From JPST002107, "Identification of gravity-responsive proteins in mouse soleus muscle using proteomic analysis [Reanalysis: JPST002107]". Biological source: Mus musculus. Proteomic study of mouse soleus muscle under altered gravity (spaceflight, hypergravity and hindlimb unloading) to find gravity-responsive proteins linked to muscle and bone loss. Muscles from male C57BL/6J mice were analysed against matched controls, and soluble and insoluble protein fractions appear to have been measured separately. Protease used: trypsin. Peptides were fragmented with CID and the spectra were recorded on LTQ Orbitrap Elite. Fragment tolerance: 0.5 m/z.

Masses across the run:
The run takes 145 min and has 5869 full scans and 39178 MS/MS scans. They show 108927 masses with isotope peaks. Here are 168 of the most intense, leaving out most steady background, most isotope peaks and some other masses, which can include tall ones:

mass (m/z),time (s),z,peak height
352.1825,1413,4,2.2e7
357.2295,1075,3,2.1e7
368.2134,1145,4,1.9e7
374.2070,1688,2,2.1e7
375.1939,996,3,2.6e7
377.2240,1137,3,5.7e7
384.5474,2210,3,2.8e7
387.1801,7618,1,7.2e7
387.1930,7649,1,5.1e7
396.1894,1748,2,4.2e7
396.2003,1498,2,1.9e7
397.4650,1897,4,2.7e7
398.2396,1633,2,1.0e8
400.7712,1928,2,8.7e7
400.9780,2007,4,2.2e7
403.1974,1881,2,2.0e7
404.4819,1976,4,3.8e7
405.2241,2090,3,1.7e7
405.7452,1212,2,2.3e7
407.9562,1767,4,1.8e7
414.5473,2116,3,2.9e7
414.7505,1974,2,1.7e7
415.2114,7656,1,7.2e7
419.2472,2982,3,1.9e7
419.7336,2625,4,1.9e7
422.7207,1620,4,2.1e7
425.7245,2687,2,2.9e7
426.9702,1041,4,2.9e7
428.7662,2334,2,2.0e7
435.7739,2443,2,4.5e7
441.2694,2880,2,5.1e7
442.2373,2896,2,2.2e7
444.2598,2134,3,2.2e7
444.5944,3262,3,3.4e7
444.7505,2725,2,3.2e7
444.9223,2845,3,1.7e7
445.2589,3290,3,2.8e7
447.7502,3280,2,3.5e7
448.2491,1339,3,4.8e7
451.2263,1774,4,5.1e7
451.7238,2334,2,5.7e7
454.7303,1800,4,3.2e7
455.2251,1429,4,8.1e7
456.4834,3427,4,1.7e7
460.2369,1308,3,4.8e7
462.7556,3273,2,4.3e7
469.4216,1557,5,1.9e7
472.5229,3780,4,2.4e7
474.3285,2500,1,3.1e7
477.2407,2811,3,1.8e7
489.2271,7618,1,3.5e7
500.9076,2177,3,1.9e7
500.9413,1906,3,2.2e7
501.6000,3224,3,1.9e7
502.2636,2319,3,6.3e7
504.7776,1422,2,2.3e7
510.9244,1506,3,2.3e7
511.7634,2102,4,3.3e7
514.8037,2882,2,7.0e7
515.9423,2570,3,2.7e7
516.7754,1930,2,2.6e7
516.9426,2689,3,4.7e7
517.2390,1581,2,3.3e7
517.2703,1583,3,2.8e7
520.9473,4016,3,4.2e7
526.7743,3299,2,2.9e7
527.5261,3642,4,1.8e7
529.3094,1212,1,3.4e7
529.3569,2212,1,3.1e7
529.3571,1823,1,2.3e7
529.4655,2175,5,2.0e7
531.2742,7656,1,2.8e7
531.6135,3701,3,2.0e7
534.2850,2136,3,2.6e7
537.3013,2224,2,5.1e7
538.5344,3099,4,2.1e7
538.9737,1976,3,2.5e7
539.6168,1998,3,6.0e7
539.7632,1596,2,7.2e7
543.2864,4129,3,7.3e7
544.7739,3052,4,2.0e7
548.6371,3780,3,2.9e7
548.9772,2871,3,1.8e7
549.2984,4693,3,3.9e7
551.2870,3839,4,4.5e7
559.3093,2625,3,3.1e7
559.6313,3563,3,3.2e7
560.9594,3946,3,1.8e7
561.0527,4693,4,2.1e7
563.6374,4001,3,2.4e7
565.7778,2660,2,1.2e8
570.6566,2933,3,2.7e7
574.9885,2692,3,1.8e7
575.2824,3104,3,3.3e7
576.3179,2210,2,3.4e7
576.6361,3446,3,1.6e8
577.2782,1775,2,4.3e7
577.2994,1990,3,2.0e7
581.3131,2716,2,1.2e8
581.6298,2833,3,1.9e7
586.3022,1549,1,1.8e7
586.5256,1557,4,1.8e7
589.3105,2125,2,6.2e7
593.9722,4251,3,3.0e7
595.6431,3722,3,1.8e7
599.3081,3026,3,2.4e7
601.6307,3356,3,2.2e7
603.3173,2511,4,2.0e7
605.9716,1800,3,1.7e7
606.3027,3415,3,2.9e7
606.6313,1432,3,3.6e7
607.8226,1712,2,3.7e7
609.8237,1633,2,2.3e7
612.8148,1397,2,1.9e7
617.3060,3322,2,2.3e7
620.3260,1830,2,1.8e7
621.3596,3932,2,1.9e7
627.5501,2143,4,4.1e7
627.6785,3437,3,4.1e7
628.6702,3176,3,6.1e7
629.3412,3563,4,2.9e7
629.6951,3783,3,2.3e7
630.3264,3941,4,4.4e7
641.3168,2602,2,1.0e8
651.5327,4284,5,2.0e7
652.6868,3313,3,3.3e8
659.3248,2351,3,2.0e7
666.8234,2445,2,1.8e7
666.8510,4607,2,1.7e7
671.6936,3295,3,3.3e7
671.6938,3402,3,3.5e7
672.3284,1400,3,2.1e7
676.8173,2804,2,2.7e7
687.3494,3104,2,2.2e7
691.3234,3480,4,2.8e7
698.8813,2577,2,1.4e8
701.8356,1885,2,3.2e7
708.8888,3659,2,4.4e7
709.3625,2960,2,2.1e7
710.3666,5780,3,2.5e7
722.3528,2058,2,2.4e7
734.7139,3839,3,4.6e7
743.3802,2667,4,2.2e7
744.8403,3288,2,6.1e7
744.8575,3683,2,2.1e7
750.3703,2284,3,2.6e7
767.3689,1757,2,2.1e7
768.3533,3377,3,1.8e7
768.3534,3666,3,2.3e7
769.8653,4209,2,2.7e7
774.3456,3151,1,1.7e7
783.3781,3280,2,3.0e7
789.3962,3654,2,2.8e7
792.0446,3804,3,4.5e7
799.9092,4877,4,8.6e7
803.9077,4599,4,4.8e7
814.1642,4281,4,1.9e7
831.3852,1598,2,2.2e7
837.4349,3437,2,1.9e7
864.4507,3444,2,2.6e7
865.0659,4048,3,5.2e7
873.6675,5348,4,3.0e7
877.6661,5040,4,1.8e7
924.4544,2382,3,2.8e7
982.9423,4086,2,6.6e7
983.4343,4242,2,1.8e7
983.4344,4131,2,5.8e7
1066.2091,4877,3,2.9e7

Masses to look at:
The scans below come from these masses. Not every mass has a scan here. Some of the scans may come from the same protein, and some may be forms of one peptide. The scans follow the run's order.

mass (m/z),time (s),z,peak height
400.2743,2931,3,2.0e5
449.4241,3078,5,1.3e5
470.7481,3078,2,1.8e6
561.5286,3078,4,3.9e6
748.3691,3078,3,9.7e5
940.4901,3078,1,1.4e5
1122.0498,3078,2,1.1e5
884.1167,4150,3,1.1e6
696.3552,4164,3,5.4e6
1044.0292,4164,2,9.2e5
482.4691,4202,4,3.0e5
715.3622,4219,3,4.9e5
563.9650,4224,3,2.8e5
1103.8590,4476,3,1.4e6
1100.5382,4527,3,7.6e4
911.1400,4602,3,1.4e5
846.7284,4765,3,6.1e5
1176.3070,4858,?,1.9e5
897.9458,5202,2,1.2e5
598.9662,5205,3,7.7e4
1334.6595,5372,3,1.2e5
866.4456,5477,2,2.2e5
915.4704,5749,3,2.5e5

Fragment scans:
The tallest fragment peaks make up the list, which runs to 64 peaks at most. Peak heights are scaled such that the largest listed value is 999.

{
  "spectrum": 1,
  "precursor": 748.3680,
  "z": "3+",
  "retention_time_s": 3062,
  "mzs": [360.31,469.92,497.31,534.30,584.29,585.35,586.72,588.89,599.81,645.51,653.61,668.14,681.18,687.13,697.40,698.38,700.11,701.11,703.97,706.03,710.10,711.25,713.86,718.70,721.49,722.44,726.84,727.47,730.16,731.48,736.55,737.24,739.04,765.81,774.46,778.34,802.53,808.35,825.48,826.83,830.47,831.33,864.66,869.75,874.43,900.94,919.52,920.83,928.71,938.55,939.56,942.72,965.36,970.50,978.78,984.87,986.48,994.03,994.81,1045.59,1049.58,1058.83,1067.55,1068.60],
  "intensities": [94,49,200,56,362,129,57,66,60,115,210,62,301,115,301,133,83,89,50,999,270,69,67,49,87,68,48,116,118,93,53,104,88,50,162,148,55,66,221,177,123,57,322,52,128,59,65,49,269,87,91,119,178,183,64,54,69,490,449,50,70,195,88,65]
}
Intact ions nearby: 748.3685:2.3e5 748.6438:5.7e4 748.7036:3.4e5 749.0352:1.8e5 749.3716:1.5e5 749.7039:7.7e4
Proposed peptide: KKMEGDLNEMEIQLSHANR
How sure: very strong
Source protein: Myosin-7 (Myh7, Q91Z83)
Ions assigned: 360.31 y3 or a3 | 469.92 y8++ | 497.31 y4 | 534.30 y9++ | 584.29 y5 | 585.35 y5 isotope | 588.89 b10++ | 599.81 y10++ | 653.61 b11++ | 697.40 y6 | 698.38 y6 isotope | 701.11 b12-H2O++ | 706.03 y18+++ | 710.10 b12++ | 721.49 y12++ | 778.34 y13++ | 802.53 b7 | 825.48 y7 | 830.47 b14++ | 928.71 y16++ | 938.55 y8 | 942.72 b16++ | 994.03 y17++ | 1045.59 b9 | 1067.55 y9 | 1068.60 y9 isotope

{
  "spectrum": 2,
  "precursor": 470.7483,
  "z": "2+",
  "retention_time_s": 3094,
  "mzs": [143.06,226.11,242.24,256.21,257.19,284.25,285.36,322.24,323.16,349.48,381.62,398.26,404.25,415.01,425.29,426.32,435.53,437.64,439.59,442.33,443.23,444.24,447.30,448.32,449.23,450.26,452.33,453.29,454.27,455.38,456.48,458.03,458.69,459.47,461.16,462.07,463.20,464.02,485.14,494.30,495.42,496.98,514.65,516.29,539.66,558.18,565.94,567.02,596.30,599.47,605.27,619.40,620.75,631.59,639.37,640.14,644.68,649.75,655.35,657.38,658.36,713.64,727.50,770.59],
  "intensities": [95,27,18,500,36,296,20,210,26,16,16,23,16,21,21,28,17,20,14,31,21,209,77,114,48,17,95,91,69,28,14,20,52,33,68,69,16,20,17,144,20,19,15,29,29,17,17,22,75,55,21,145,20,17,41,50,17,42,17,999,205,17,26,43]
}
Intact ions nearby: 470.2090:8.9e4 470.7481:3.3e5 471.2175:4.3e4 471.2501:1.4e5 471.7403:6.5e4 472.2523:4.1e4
Proposed peptide: [+57.0215]-ILYGDFR
How sure: strong
Source protein: Myosin-7 (Myh7, Q91Z83) (or a close relative)
Ions assigned: 143.06 a1 | 256.21 a2 | 284.25 b2 | 322.24 y2 | 447.30 b3 | 494.30 y4 | 495.42 y4 isotope | 619.40 b5 | 639.37 y5-H2O | 657.38 y5 | 658.36 y5 isotope | 770.59 y6

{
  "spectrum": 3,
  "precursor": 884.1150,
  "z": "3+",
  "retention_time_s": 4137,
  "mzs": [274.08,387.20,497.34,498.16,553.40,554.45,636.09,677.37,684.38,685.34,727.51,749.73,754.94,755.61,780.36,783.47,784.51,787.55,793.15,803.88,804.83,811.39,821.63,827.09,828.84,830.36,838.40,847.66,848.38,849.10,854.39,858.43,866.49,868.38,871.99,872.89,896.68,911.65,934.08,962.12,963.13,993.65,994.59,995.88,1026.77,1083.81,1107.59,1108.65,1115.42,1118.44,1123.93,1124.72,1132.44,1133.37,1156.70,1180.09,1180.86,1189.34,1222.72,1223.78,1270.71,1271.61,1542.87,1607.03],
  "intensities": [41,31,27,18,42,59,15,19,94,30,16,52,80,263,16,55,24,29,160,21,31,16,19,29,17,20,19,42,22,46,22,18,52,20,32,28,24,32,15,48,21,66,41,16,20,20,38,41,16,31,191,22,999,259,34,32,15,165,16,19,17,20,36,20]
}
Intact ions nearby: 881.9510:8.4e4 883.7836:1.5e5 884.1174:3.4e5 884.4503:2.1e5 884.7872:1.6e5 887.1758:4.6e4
Proposed peptide: C[+57.0215]IIPNETKSPGVMDNPLVMHQLR via the M+1 peak
How sure: strong
Close rivals: C[+57.0215]IIPN[+0.9840]ETKSPGVMDNPLVMHQLR - very weak
Source protein: Myosin-7 (Myh7, Q91Z83)
Ions assigned for the first candidate: 274.08 b2 | 387.20 b3 | 497.34 y8++ | 553.40 y4 | 554.45 y9++ | 684.38 y5 | 685.34 y5 isotope | 755.61 y13++ | 783.47 y6 | 784.51 y6 isotope | 793.15 y21+++ | 803.88 y14++ | 847.66 y15++ | 896.68 y7 | 911.65 y16++ | 962.12 y17++ | 993.65 y8 | 994.59 y8 isotope | 1026.77 y18++ | 1083.81 y19++ | 1107.59 y9 | 1108.65 b20-H2O++ | 1123.93 y20-NH3++ | 1132.44 y20++ | 1222.72 y10 | 1542.87 b14 | 1607.03 y14

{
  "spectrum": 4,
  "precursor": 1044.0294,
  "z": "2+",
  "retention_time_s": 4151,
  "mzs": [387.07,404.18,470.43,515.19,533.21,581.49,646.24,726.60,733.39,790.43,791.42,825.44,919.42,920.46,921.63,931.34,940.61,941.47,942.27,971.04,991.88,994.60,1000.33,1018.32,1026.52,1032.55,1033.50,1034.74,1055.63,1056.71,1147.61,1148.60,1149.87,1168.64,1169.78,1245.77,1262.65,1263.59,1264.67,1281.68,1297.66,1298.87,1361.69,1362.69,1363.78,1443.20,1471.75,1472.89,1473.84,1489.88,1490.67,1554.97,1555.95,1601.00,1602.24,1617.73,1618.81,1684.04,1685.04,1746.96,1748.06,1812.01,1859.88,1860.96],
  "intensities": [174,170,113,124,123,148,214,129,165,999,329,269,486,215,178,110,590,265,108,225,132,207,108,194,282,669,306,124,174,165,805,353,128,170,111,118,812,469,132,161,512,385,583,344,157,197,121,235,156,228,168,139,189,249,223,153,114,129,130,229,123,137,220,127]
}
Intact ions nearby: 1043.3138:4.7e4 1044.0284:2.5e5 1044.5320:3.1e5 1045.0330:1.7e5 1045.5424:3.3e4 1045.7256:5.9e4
Proposed peptide: VKLEQQVDDLEGSLEQEK
How sure: very strong
Source protein: Myosin-7 (Myh7, Q91Z83) (or a close relative)
Ions assigned: 404.18 y3 | 470.43 b4 | 515.19 y4-H2O | 533.21 y4 | 581.49 b5-NH3 | 646.24 y5 | 726.60 b6 | 733.39 y6 | 790.43 y7 | 791.42 y7 isotope | 825.44 b7 | 919.42 y8 | 920.46 y8 isotope | 940.61 b8 | 941.47 b8 isotope | 971.04 b17++ | 994.60 y17++ | 1032.55 y9 | 1033.50 y9 isotope | 1055.63 b9 | 1147.61 y10 | 1148.60 y10 isotope | 1168.64 b10 | 1169.78 b10 isotope | 1262.65 y11 | 1263.59 y11 isotope | 1297.66 b11 | 1361.69 y12 | 1362.69 y12 isotope | 1471.75 y13-H2O | 1489.88 y13 | 1554.97 b14 | 1617.73 y14 | 1618.81 y14 isotope | 1746.96 y15 | 1748.06 y15 isotope | 1812.01 b16 | 1859.88 y16 | 1860.96 y16 isotope

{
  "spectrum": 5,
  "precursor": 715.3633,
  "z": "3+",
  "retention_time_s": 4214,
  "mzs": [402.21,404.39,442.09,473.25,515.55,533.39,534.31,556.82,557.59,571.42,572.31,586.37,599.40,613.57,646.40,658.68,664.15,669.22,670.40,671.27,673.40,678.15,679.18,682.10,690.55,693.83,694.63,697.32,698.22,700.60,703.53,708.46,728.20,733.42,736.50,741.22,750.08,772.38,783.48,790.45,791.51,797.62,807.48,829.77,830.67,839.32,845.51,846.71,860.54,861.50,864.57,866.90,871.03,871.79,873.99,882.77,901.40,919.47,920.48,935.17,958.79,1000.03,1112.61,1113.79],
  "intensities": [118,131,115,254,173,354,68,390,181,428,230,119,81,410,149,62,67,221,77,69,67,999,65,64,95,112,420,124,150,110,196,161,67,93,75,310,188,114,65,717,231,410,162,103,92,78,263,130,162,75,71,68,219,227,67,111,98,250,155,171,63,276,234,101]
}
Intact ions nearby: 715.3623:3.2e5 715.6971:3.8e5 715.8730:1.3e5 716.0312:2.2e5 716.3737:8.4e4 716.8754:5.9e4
Proposed peptide: [+57.0215]-VKLEQQVDDLEGSLEQEK
How sure: very weak
Close rivals: VK[+57.0215]LEQQVDDLEGSLEQEK - very weak; VKLE[+57.0215]QQVDDLEGSLEQEK - very weak
Localization is not certain.
Source protein: Myosin-7 (Myh7, Q91Z83) (or a close relative), if the peptide is right
Ions assigned for the first candidate: 404.39 y3 | 442.09 b7++ | 533.39 y4 | 534.31 y4 isotope | 556.82 b9++ | 613.57 b10++ | 646.40 y5 | 678.15 b11++ | 733.42 y6 | 736.50 y13-H2O++ | 750.08 b13++ | 772.38 y7-H2O | 783.48 b6 | 790.45 y7 | 791.51 y7 isotope | 797.62 b14-H2O++ | 864.57 b7-H2O | 871.03 b15++ | 873.99 y15++ | 901.40 y8-H2O | 919.47 y8 | 920.48 y8 isotope | 935.17 b16++ | 1112.61 b9 | 1113.79 b9 isotope

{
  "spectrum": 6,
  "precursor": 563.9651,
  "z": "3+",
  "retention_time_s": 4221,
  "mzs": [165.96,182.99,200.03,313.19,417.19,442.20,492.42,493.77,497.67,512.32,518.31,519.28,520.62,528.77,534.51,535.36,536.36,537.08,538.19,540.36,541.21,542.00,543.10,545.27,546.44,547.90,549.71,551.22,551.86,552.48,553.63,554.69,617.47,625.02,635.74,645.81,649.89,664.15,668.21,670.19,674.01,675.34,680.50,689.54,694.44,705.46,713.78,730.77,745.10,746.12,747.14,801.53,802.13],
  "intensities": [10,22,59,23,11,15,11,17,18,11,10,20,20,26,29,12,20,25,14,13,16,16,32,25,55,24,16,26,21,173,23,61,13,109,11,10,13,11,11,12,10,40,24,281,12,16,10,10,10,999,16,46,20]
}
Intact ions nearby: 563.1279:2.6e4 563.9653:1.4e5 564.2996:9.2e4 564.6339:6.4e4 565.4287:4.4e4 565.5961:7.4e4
Proposed peptide: AQLEFN[+0.9840]QIKAEIER
How sure: strong
Close rivals: AQLEFNQ[+0.9840]IKAEIER - very weak
Localization is not certain.
Source protein: Myosin-7 (Myh7, Q91Z83) (or a close relative)
Ions assigned for the first candidate: 182.99 b2-NH3 | 200.03 b2 | 313.19 b3 | 546.44 y4 | 551.22 y9++ | 625.02 y10++ | 680.50 y11-H2O++ | 689.54 y11++ | 746.12 y12++

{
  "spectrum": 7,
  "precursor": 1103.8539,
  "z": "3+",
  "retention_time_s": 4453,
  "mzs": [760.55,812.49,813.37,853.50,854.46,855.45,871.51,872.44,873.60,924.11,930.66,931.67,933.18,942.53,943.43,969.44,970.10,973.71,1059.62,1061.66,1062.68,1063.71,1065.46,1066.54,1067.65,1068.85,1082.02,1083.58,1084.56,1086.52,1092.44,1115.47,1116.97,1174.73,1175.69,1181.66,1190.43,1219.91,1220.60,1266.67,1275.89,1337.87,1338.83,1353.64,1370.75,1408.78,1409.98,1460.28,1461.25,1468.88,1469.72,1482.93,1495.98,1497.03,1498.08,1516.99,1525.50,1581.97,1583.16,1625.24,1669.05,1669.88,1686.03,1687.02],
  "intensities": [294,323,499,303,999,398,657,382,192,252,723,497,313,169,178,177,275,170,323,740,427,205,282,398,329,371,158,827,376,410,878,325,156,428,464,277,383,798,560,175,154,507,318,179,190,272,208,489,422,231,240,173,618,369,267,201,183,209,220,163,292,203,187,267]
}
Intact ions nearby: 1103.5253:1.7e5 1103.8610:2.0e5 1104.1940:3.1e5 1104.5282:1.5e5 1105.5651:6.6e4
Proposed peptide: Q[+0.9840]REEQAEPDGTEEADKSAYLMGLNSADLLK
How sure: weak
Close rivals: QREEQ[+0.9840]AEPDGTEEADKSAYLMGLNSADLLK - very weak; QREEQAEPDGTEEADKSAYLMGLNSADLLK via the M+1 peak - very weak
Source protein: Myosin-7 (Myh7, Q91Z83), if the peptide is right
Ions assigned for the first candidate: 760.55 y7 | 812.49 y15++ | 854.46 b7-H2O | 855.45 b7-H2O isotope | 873.60 y8 | 930.66 y9 | 931.67 y9 isotope | 942.53 b17-H2O++ | 969.44 b8 | 970.10 y18++ | 1061.66 y10 | 1062.68 y10 isotope | 1066.54 b9-H2O | 1067.65 b9-H2O isotope | 1068.85 b19++ | 1174.73 y11 | 1181.66 b21-H2O++ | 1190.43 b21++ | 1219.91 y23++ | 1266.67 b23-H2O++ | 1275.89 b23++ | 1337.87 y12 | 1338.83 y12 isotope | 1353.64 b12-H2O | 1408.78 y13 | 1409.98 y13 isotope | 1495.98 y14 | 1497.03 y14 isotope | 1516.99 b28-H2O++

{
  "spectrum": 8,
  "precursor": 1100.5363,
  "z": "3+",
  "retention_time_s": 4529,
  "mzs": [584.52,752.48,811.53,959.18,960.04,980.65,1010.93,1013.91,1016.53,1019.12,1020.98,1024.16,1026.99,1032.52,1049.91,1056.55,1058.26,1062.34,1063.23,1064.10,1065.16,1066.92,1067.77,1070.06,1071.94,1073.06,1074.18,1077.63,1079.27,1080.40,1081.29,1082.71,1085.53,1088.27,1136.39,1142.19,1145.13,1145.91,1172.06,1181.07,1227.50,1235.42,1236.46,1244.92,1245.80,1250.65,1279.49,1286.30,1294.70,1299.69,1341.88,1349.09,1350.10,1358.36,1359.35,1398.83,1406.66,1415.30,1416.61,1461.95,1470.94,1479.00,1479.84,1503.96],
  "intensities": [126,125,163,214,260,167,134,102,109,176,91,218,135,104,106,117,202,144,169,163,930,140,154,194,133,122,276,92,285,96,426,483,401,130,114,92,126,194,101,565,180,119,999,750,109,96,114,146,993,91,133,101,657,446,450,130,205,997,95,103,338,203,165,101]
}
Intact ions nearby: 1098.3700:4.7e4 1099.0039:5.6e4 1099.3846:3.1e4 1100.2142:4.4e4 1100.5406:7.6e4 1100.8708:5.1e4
Proposed peptide: NDLQLQVQAEQ[+0.9840]DNLADAEERC[+57.0215]DQLIKNK
How sure: weak
Close rivals: NDLQLQVQAEQDN[+0.9840]LADAEERC[+57.0215]DQLIKNK - very weak; NDLQLQVQAEQDNLADAEERC[+57.0215]DQLIKN[+0.9840]K - very weak
Localization is not certain.
Source protein: Myosin-7 (Myh7, Q91Z83), if the peptide is right
Ions assigned for the first candidate: 752.48 y12++ | 811.53 b7 | 959.18 y16++ | 1016.53 y17++ | 1081.29 y18++ | 1145.91 y19++ | 1181.07 y20++ | 1244.92 y21++ | 1250.65 b11-H2O | 1279.49 b22++ | 1294.70 y22++ | 1358.36 y23++ | 1415.30 y24++ | 1503.96 y12

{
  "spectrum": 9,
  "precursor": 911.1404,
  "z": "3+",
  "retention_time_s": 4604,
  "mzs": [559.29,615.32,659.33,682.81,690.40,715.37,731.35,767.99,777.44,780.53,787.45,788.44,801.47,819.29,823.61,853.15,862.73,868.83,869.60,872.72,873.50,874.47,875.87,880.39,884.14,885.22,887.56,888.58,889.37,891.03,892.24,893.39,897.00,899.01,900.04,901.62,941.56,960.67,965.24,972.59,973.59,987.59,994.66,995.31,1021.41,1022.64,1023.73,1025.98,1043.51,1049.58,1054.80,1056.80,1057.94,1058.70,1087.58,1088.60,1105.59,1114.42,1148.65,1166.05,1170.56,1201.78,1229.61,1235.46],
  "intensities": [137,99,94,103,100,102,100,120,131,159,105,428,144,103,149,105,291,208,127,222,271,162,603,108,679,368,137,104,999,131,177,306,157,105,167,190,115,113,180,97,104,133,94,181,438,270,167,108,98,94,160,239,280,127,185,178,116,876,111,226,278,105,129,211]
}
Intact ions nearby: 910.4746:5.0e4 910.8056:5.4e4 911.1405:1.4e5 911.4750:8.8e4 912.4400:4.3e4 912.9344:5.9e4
Proposed peptide: DFELNALN[+0.9840]ARIEDEQALGSQLQKK
How sure: weak
Close rivals: DFELNALNAR[+0.9840]IEDEQALGSQLQKK - very weak; DFELNALNARIEDEQALGSQLQKK via the M+1 peak - very weak; DFELN[+0.9840]ALNARIEDEQALGSQLQKK - very weak
Source protein: Myosin-7 (Myh7, Q91Z83), if the peptide is right
Ions assigned for the first candidate: 690.40 b6 | 731.35 y6 | 788.44 y7 | 880.39 b15++ | 901.62 y8 | 965.24 y17++ | 972.59 y9 or b17++ | 1021.41 y18++ | 1114.42 y20++ | 1170.56 y21++ | 1229.61 y11 | 1235.46 y22++

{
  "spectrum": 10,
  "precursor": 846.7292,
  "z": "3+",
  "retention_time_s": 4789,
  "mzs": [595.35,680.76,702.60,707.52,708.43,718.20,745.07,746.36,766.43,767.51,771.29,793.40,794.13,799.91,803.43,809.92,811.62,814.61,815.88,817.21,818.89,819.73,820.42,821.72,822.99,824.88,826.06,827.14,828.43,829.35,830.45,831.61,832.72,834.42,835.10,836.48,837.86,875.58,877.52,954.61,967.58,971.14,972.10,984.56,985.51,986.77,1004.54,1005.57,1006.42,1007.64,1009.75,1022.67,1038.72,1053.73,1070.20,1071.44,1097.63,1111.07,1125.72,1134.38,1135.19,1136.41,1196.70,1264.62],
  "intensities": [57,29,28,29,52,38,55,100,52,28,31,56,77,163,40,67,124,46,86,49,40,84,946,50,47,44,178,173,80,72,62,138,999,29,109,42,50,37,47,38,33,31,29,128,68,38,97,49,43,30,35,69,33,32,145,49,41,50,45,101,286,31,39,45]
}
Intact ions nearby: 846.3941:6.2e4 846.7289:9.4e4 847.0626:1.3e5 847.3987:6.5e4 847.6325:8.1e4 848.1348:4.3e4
Proposed peptide: [+43.0058]-VKEMTERLEDEEEMNAELTAK
How sure: moderate
Close rivals: VK[+43.0058]EMTERLEDEEEMNAELTAK - very weak
Localization is not certain.
Source protein: Myosin-7 (Myh7, Q91Z83) (or a close relative)
Ions assigned for the first candidate: 746.36 y7 | 811.62 y14++ | 831.61 b13++ | 877.52 y8 | 1004.54 y17++ | 1070.20 y18++ | 1134.38 y19++ | 1264.62 y11

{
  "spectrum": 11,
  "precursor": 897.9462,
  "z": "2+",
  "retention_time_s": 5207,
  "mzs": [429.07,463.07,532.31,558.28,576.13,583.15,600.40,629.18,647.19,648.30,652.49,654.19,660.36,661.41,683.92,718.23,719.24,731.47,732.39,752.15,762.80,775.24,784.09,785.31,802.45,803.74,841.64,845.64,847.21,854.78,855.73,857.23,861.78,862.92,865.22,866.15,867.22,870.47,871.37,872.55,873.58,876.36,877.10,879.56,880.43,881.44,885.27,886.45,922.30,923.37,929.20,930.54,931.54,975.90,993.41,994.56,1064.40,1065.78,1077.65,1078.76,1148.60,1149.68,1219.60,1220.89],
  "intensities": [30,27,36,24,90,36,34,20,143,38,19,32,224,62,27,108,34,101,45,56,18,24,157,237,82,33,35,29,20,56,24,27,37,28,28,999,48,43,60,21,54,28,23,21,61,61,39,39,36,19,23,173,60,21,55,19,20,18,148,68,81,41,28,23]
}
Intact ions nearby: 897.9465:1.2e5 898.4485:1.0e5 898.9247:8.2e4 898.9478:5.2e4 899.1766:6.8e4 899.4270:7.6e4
Proposed peptide: [+42.0106]-ADAEM[+15.9949]AAFGAAAPFLRK
How sure: very strong
Source protein: Myosin-7 (Myh7, Q91Z83)
Ions assigned: 429.07 b4 | 576.13 b5 | 629.18 b6-H2O | 647.19 b6 | 648.30 b6 isotope | 660.36 y5 | 661.41 y5 isotope | 718.23 b7 | 719.24 b7 isotope | 731.47 y6 | 732.39 y6 isotope | 784.09 y15++ | 802.45 y7 | 847.21 b8-H2O | 865.22 b8 | 873.58 y8 | 922.30 b9 | 923.37 b9 isotope | 930.54 y9 | 931.54 y9 isotope | 993.41 b10 | 994.56 b10 isotope | 1064.40 b11 | 1077.65 y10 | 1078.76 y10 isotope | 1148.60 y11 | 1149.68 y11 isotope | 1219.60 y12

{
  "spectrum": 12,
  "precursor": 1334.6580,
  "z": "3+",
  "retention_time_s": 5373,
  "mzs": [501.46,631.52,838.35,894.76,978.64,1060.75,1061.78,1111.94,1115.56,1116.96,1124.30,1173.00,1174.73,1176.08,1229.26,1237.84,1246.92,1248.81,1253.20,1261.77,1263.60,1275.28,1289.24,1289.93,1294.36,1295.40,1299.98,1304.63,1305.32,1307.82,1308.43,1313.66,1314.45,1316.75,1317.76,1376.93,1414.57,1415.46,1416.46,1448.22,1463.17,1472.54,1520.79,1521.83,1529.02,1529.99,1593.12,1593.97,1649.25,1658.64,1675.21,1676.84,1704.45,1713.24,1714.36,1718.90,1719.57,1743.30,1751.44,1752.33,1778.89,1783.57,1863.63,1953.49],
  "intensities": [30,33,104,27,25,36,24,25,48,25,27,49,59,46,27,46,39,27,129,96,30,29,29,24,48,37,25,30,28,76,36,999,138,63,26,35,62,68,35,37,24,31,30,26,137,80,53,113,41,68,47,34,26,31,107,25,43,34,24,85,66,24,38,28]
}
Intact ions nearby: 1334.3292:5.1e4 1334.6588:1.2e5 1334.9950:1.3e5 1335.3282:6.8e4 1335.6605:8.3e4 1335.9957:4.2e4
Proposed peptide: M[+15.9949]VSLLQEKNDLQ[+0.9840]LQVQAEQDNLADAEERC[+57.0215]DQLIK
How sure: very weak
Close rivals: M[+15.9949]VSLLQEKNDLQLQ[+0.9840]VQAEQDNLADAEERC[+57.0215]DQLIK - very weak; M[+15.9949]VSLLQEKNDLQLQVQAEQDN[+0.9840]LADAEERC[+57.0215]DQLIK - very weak; M[+15.9949]VSLLQEKNDLQLQVQAEQDNLADAEERC[+57.0215]DQLIK via the M+1 peak - very weak
Source protein: Myosin-7 (Myh7, Q91Z83), if the peptide is right
Ions assigned for the first candidate: 501.46 y4 | 631.52 y10++ | 838.35 y14++ | 978.64 b17++ | 1174.73 b10 | 1261.77 y10 | 1313.66 b23++ | 1376.93 y11 | 1472.54 y25++ | 1529.02 y26++ | 1751.44 b30++

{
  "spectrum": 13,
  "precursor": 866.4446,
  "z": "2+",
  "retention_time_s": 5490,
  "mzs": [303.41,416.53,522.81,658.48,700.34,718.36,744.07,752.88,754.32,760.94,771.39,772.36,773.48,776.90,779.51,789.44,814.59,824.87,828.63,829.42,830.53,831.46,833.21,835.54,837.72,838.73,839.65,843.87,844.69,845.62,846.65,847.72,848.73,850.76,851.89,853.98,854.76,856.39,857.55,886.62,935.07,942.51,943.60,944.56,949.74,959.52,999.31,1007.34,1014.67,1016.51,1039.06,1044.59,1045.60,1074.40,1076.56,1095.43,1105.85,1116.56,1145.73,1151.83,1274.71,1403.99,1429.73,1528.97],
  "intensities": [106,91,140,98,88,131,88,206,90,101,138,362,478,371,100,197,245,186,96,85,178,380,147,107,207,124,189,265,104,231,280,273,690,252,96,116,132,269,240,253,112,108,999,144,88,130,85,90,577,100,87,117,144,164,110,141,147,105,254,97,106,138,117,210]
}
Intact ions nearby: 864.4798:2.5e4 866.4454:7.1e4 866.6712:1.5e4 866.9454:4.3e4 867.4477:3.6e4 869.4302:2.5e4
Proposed peptide: unknown

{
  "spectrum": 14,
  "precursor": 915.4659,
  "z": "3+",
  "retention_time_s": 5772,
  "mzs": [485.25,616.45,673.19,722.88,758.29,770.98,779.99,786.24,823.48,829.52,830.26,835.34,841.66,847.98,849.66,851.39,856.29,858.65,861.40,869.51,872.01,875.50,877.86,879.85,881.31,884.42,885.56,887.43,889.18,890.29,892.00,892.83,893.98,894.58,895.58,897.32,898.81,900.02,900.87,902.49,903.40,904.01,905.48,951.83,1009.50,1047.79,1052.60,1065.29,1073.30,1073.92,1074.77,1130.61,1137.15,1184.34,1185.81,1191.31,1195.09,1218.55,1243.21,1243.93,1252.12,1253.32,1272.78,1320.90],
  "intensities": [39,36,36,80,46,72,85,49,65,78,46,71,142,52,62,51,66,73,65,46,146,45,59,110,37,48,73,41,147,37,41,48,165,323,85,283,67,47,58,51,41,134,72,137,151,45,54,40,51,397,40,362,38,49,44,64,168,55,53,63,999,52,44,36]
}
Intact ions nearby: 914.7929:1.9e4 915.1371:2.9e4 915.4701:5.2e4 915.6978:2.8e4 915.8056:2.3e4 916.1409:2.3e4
Proposed peptide: LQNEIEDLMVDVERSN[+0.9840]AAAAALDKK
How sure: strong
Source protein: Myosin-7 (Myh7, Q91Z83) (or a close relative)
Ions assigned: 722.88 y14++ | 872.01 y24-H2O+++ | 951.83 y18++ | 1009.50 y19++ | 1073.92 y20++ | 1130.61 y21++ | 1195.09 y22++ | 1252.12 y23++

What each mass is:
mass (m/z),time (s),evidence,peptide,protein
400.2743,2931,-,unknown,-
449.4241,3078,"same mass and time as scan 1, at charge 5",KKMEGDLNEMEIQLSHANR,Myh7
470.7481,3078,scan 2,[+57.0215]-ILYGDFR,Myh7 (or a close relative)
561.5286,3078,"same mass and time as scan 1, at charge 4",KKMEGDLNEMEIQLSHANR,Myh7
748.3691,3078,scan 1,KKMEGDLNEMEIQLSHANR,Myh7
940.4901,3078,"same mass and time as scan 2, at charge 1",[+57.0215]-ILYGDFR,Myh7 (or a close relative)
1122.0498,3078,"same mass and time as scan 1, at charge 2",KKMEGDLNEMEIQLSHANR,Myh7
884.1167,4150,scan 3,C[+57.0215]IIPNETKSPGVMDNPLVMHQLR via the M+1 peak (modification uncertain),Myh7
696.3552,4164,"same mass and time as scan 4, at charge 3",VKLEQQVDDLEGSLEQEK,Myh7 (or a close relative)
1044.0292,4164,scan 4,VKLEQQVDDLEGSLEQEK,Myh7 (or a close relative)
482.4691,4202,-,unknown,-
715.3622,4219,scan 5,[+57.0215]-VKLEQQVDDLEGSLEQEK (only a guess),"Myh7 (or a close relative), if the peptide is right"
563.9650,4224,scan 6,AQLEFN[+0.9840]QIKAEIER (site uncertain),Myh7 (or a close relative)
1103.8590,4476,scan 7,Q[+0.9840]REEQAEPDGTEEADKSAYLMGLNSADLLK (only a guess),"Myh7, if the peptide is right"
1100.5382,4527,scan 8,NDLQLQVQAEQ[+0.9840]DNLADAEERC[+57.0215]DQLIKNK (only a guess),"Myh7, if the peptide is right"
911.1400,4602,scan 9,DFELNALN[+0.9840]ARIEDEQALGSQLQKK (uncertain),"Myh7, if the peptide is right"
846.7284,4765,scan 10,[+43.0058]-VKEMTERLEDEEEMNAELTAK (site uncertain),Myh7 (or a close relative)
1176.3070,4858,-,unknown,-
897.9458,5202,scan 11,[+42.0106]-ADAEM[+15.9949]AAFGAAAPFLRK,Myh7
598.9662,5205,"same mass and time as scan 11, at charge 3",[+42.0106]-ADAEM[+15.9949]AAFGAAAPFLRK,Myh7
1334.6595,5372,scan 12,M[+15.9949]VSLLQEKNDLQ[+0.9840]LQVQAEQDNLADAEERC[+57.0215]DQLIK (only a guess),"Myh7, if the peptide is right"
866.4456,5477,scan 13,unknown,-
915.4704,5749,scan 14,LQNEIEDLMVDVERSN[+0.9840]AAAAALDKK,Myh7 (or a close relative)

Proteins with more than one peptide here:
- Scans 1, 2, 3, 4, 6, 10, 11 and 14: 8 peptides of Myosin-7 (Myh7, Q91Z83). These scans cover residues 2-18, 672-694, 713-719, 919-939, 1025-1042, 1421-1445, 1561-1574 and 1616-1634 of its 1935 residues. 5 of the peptides could also come from a close relative. Scans 5, 7, 8, 9 and 12 may belong here too.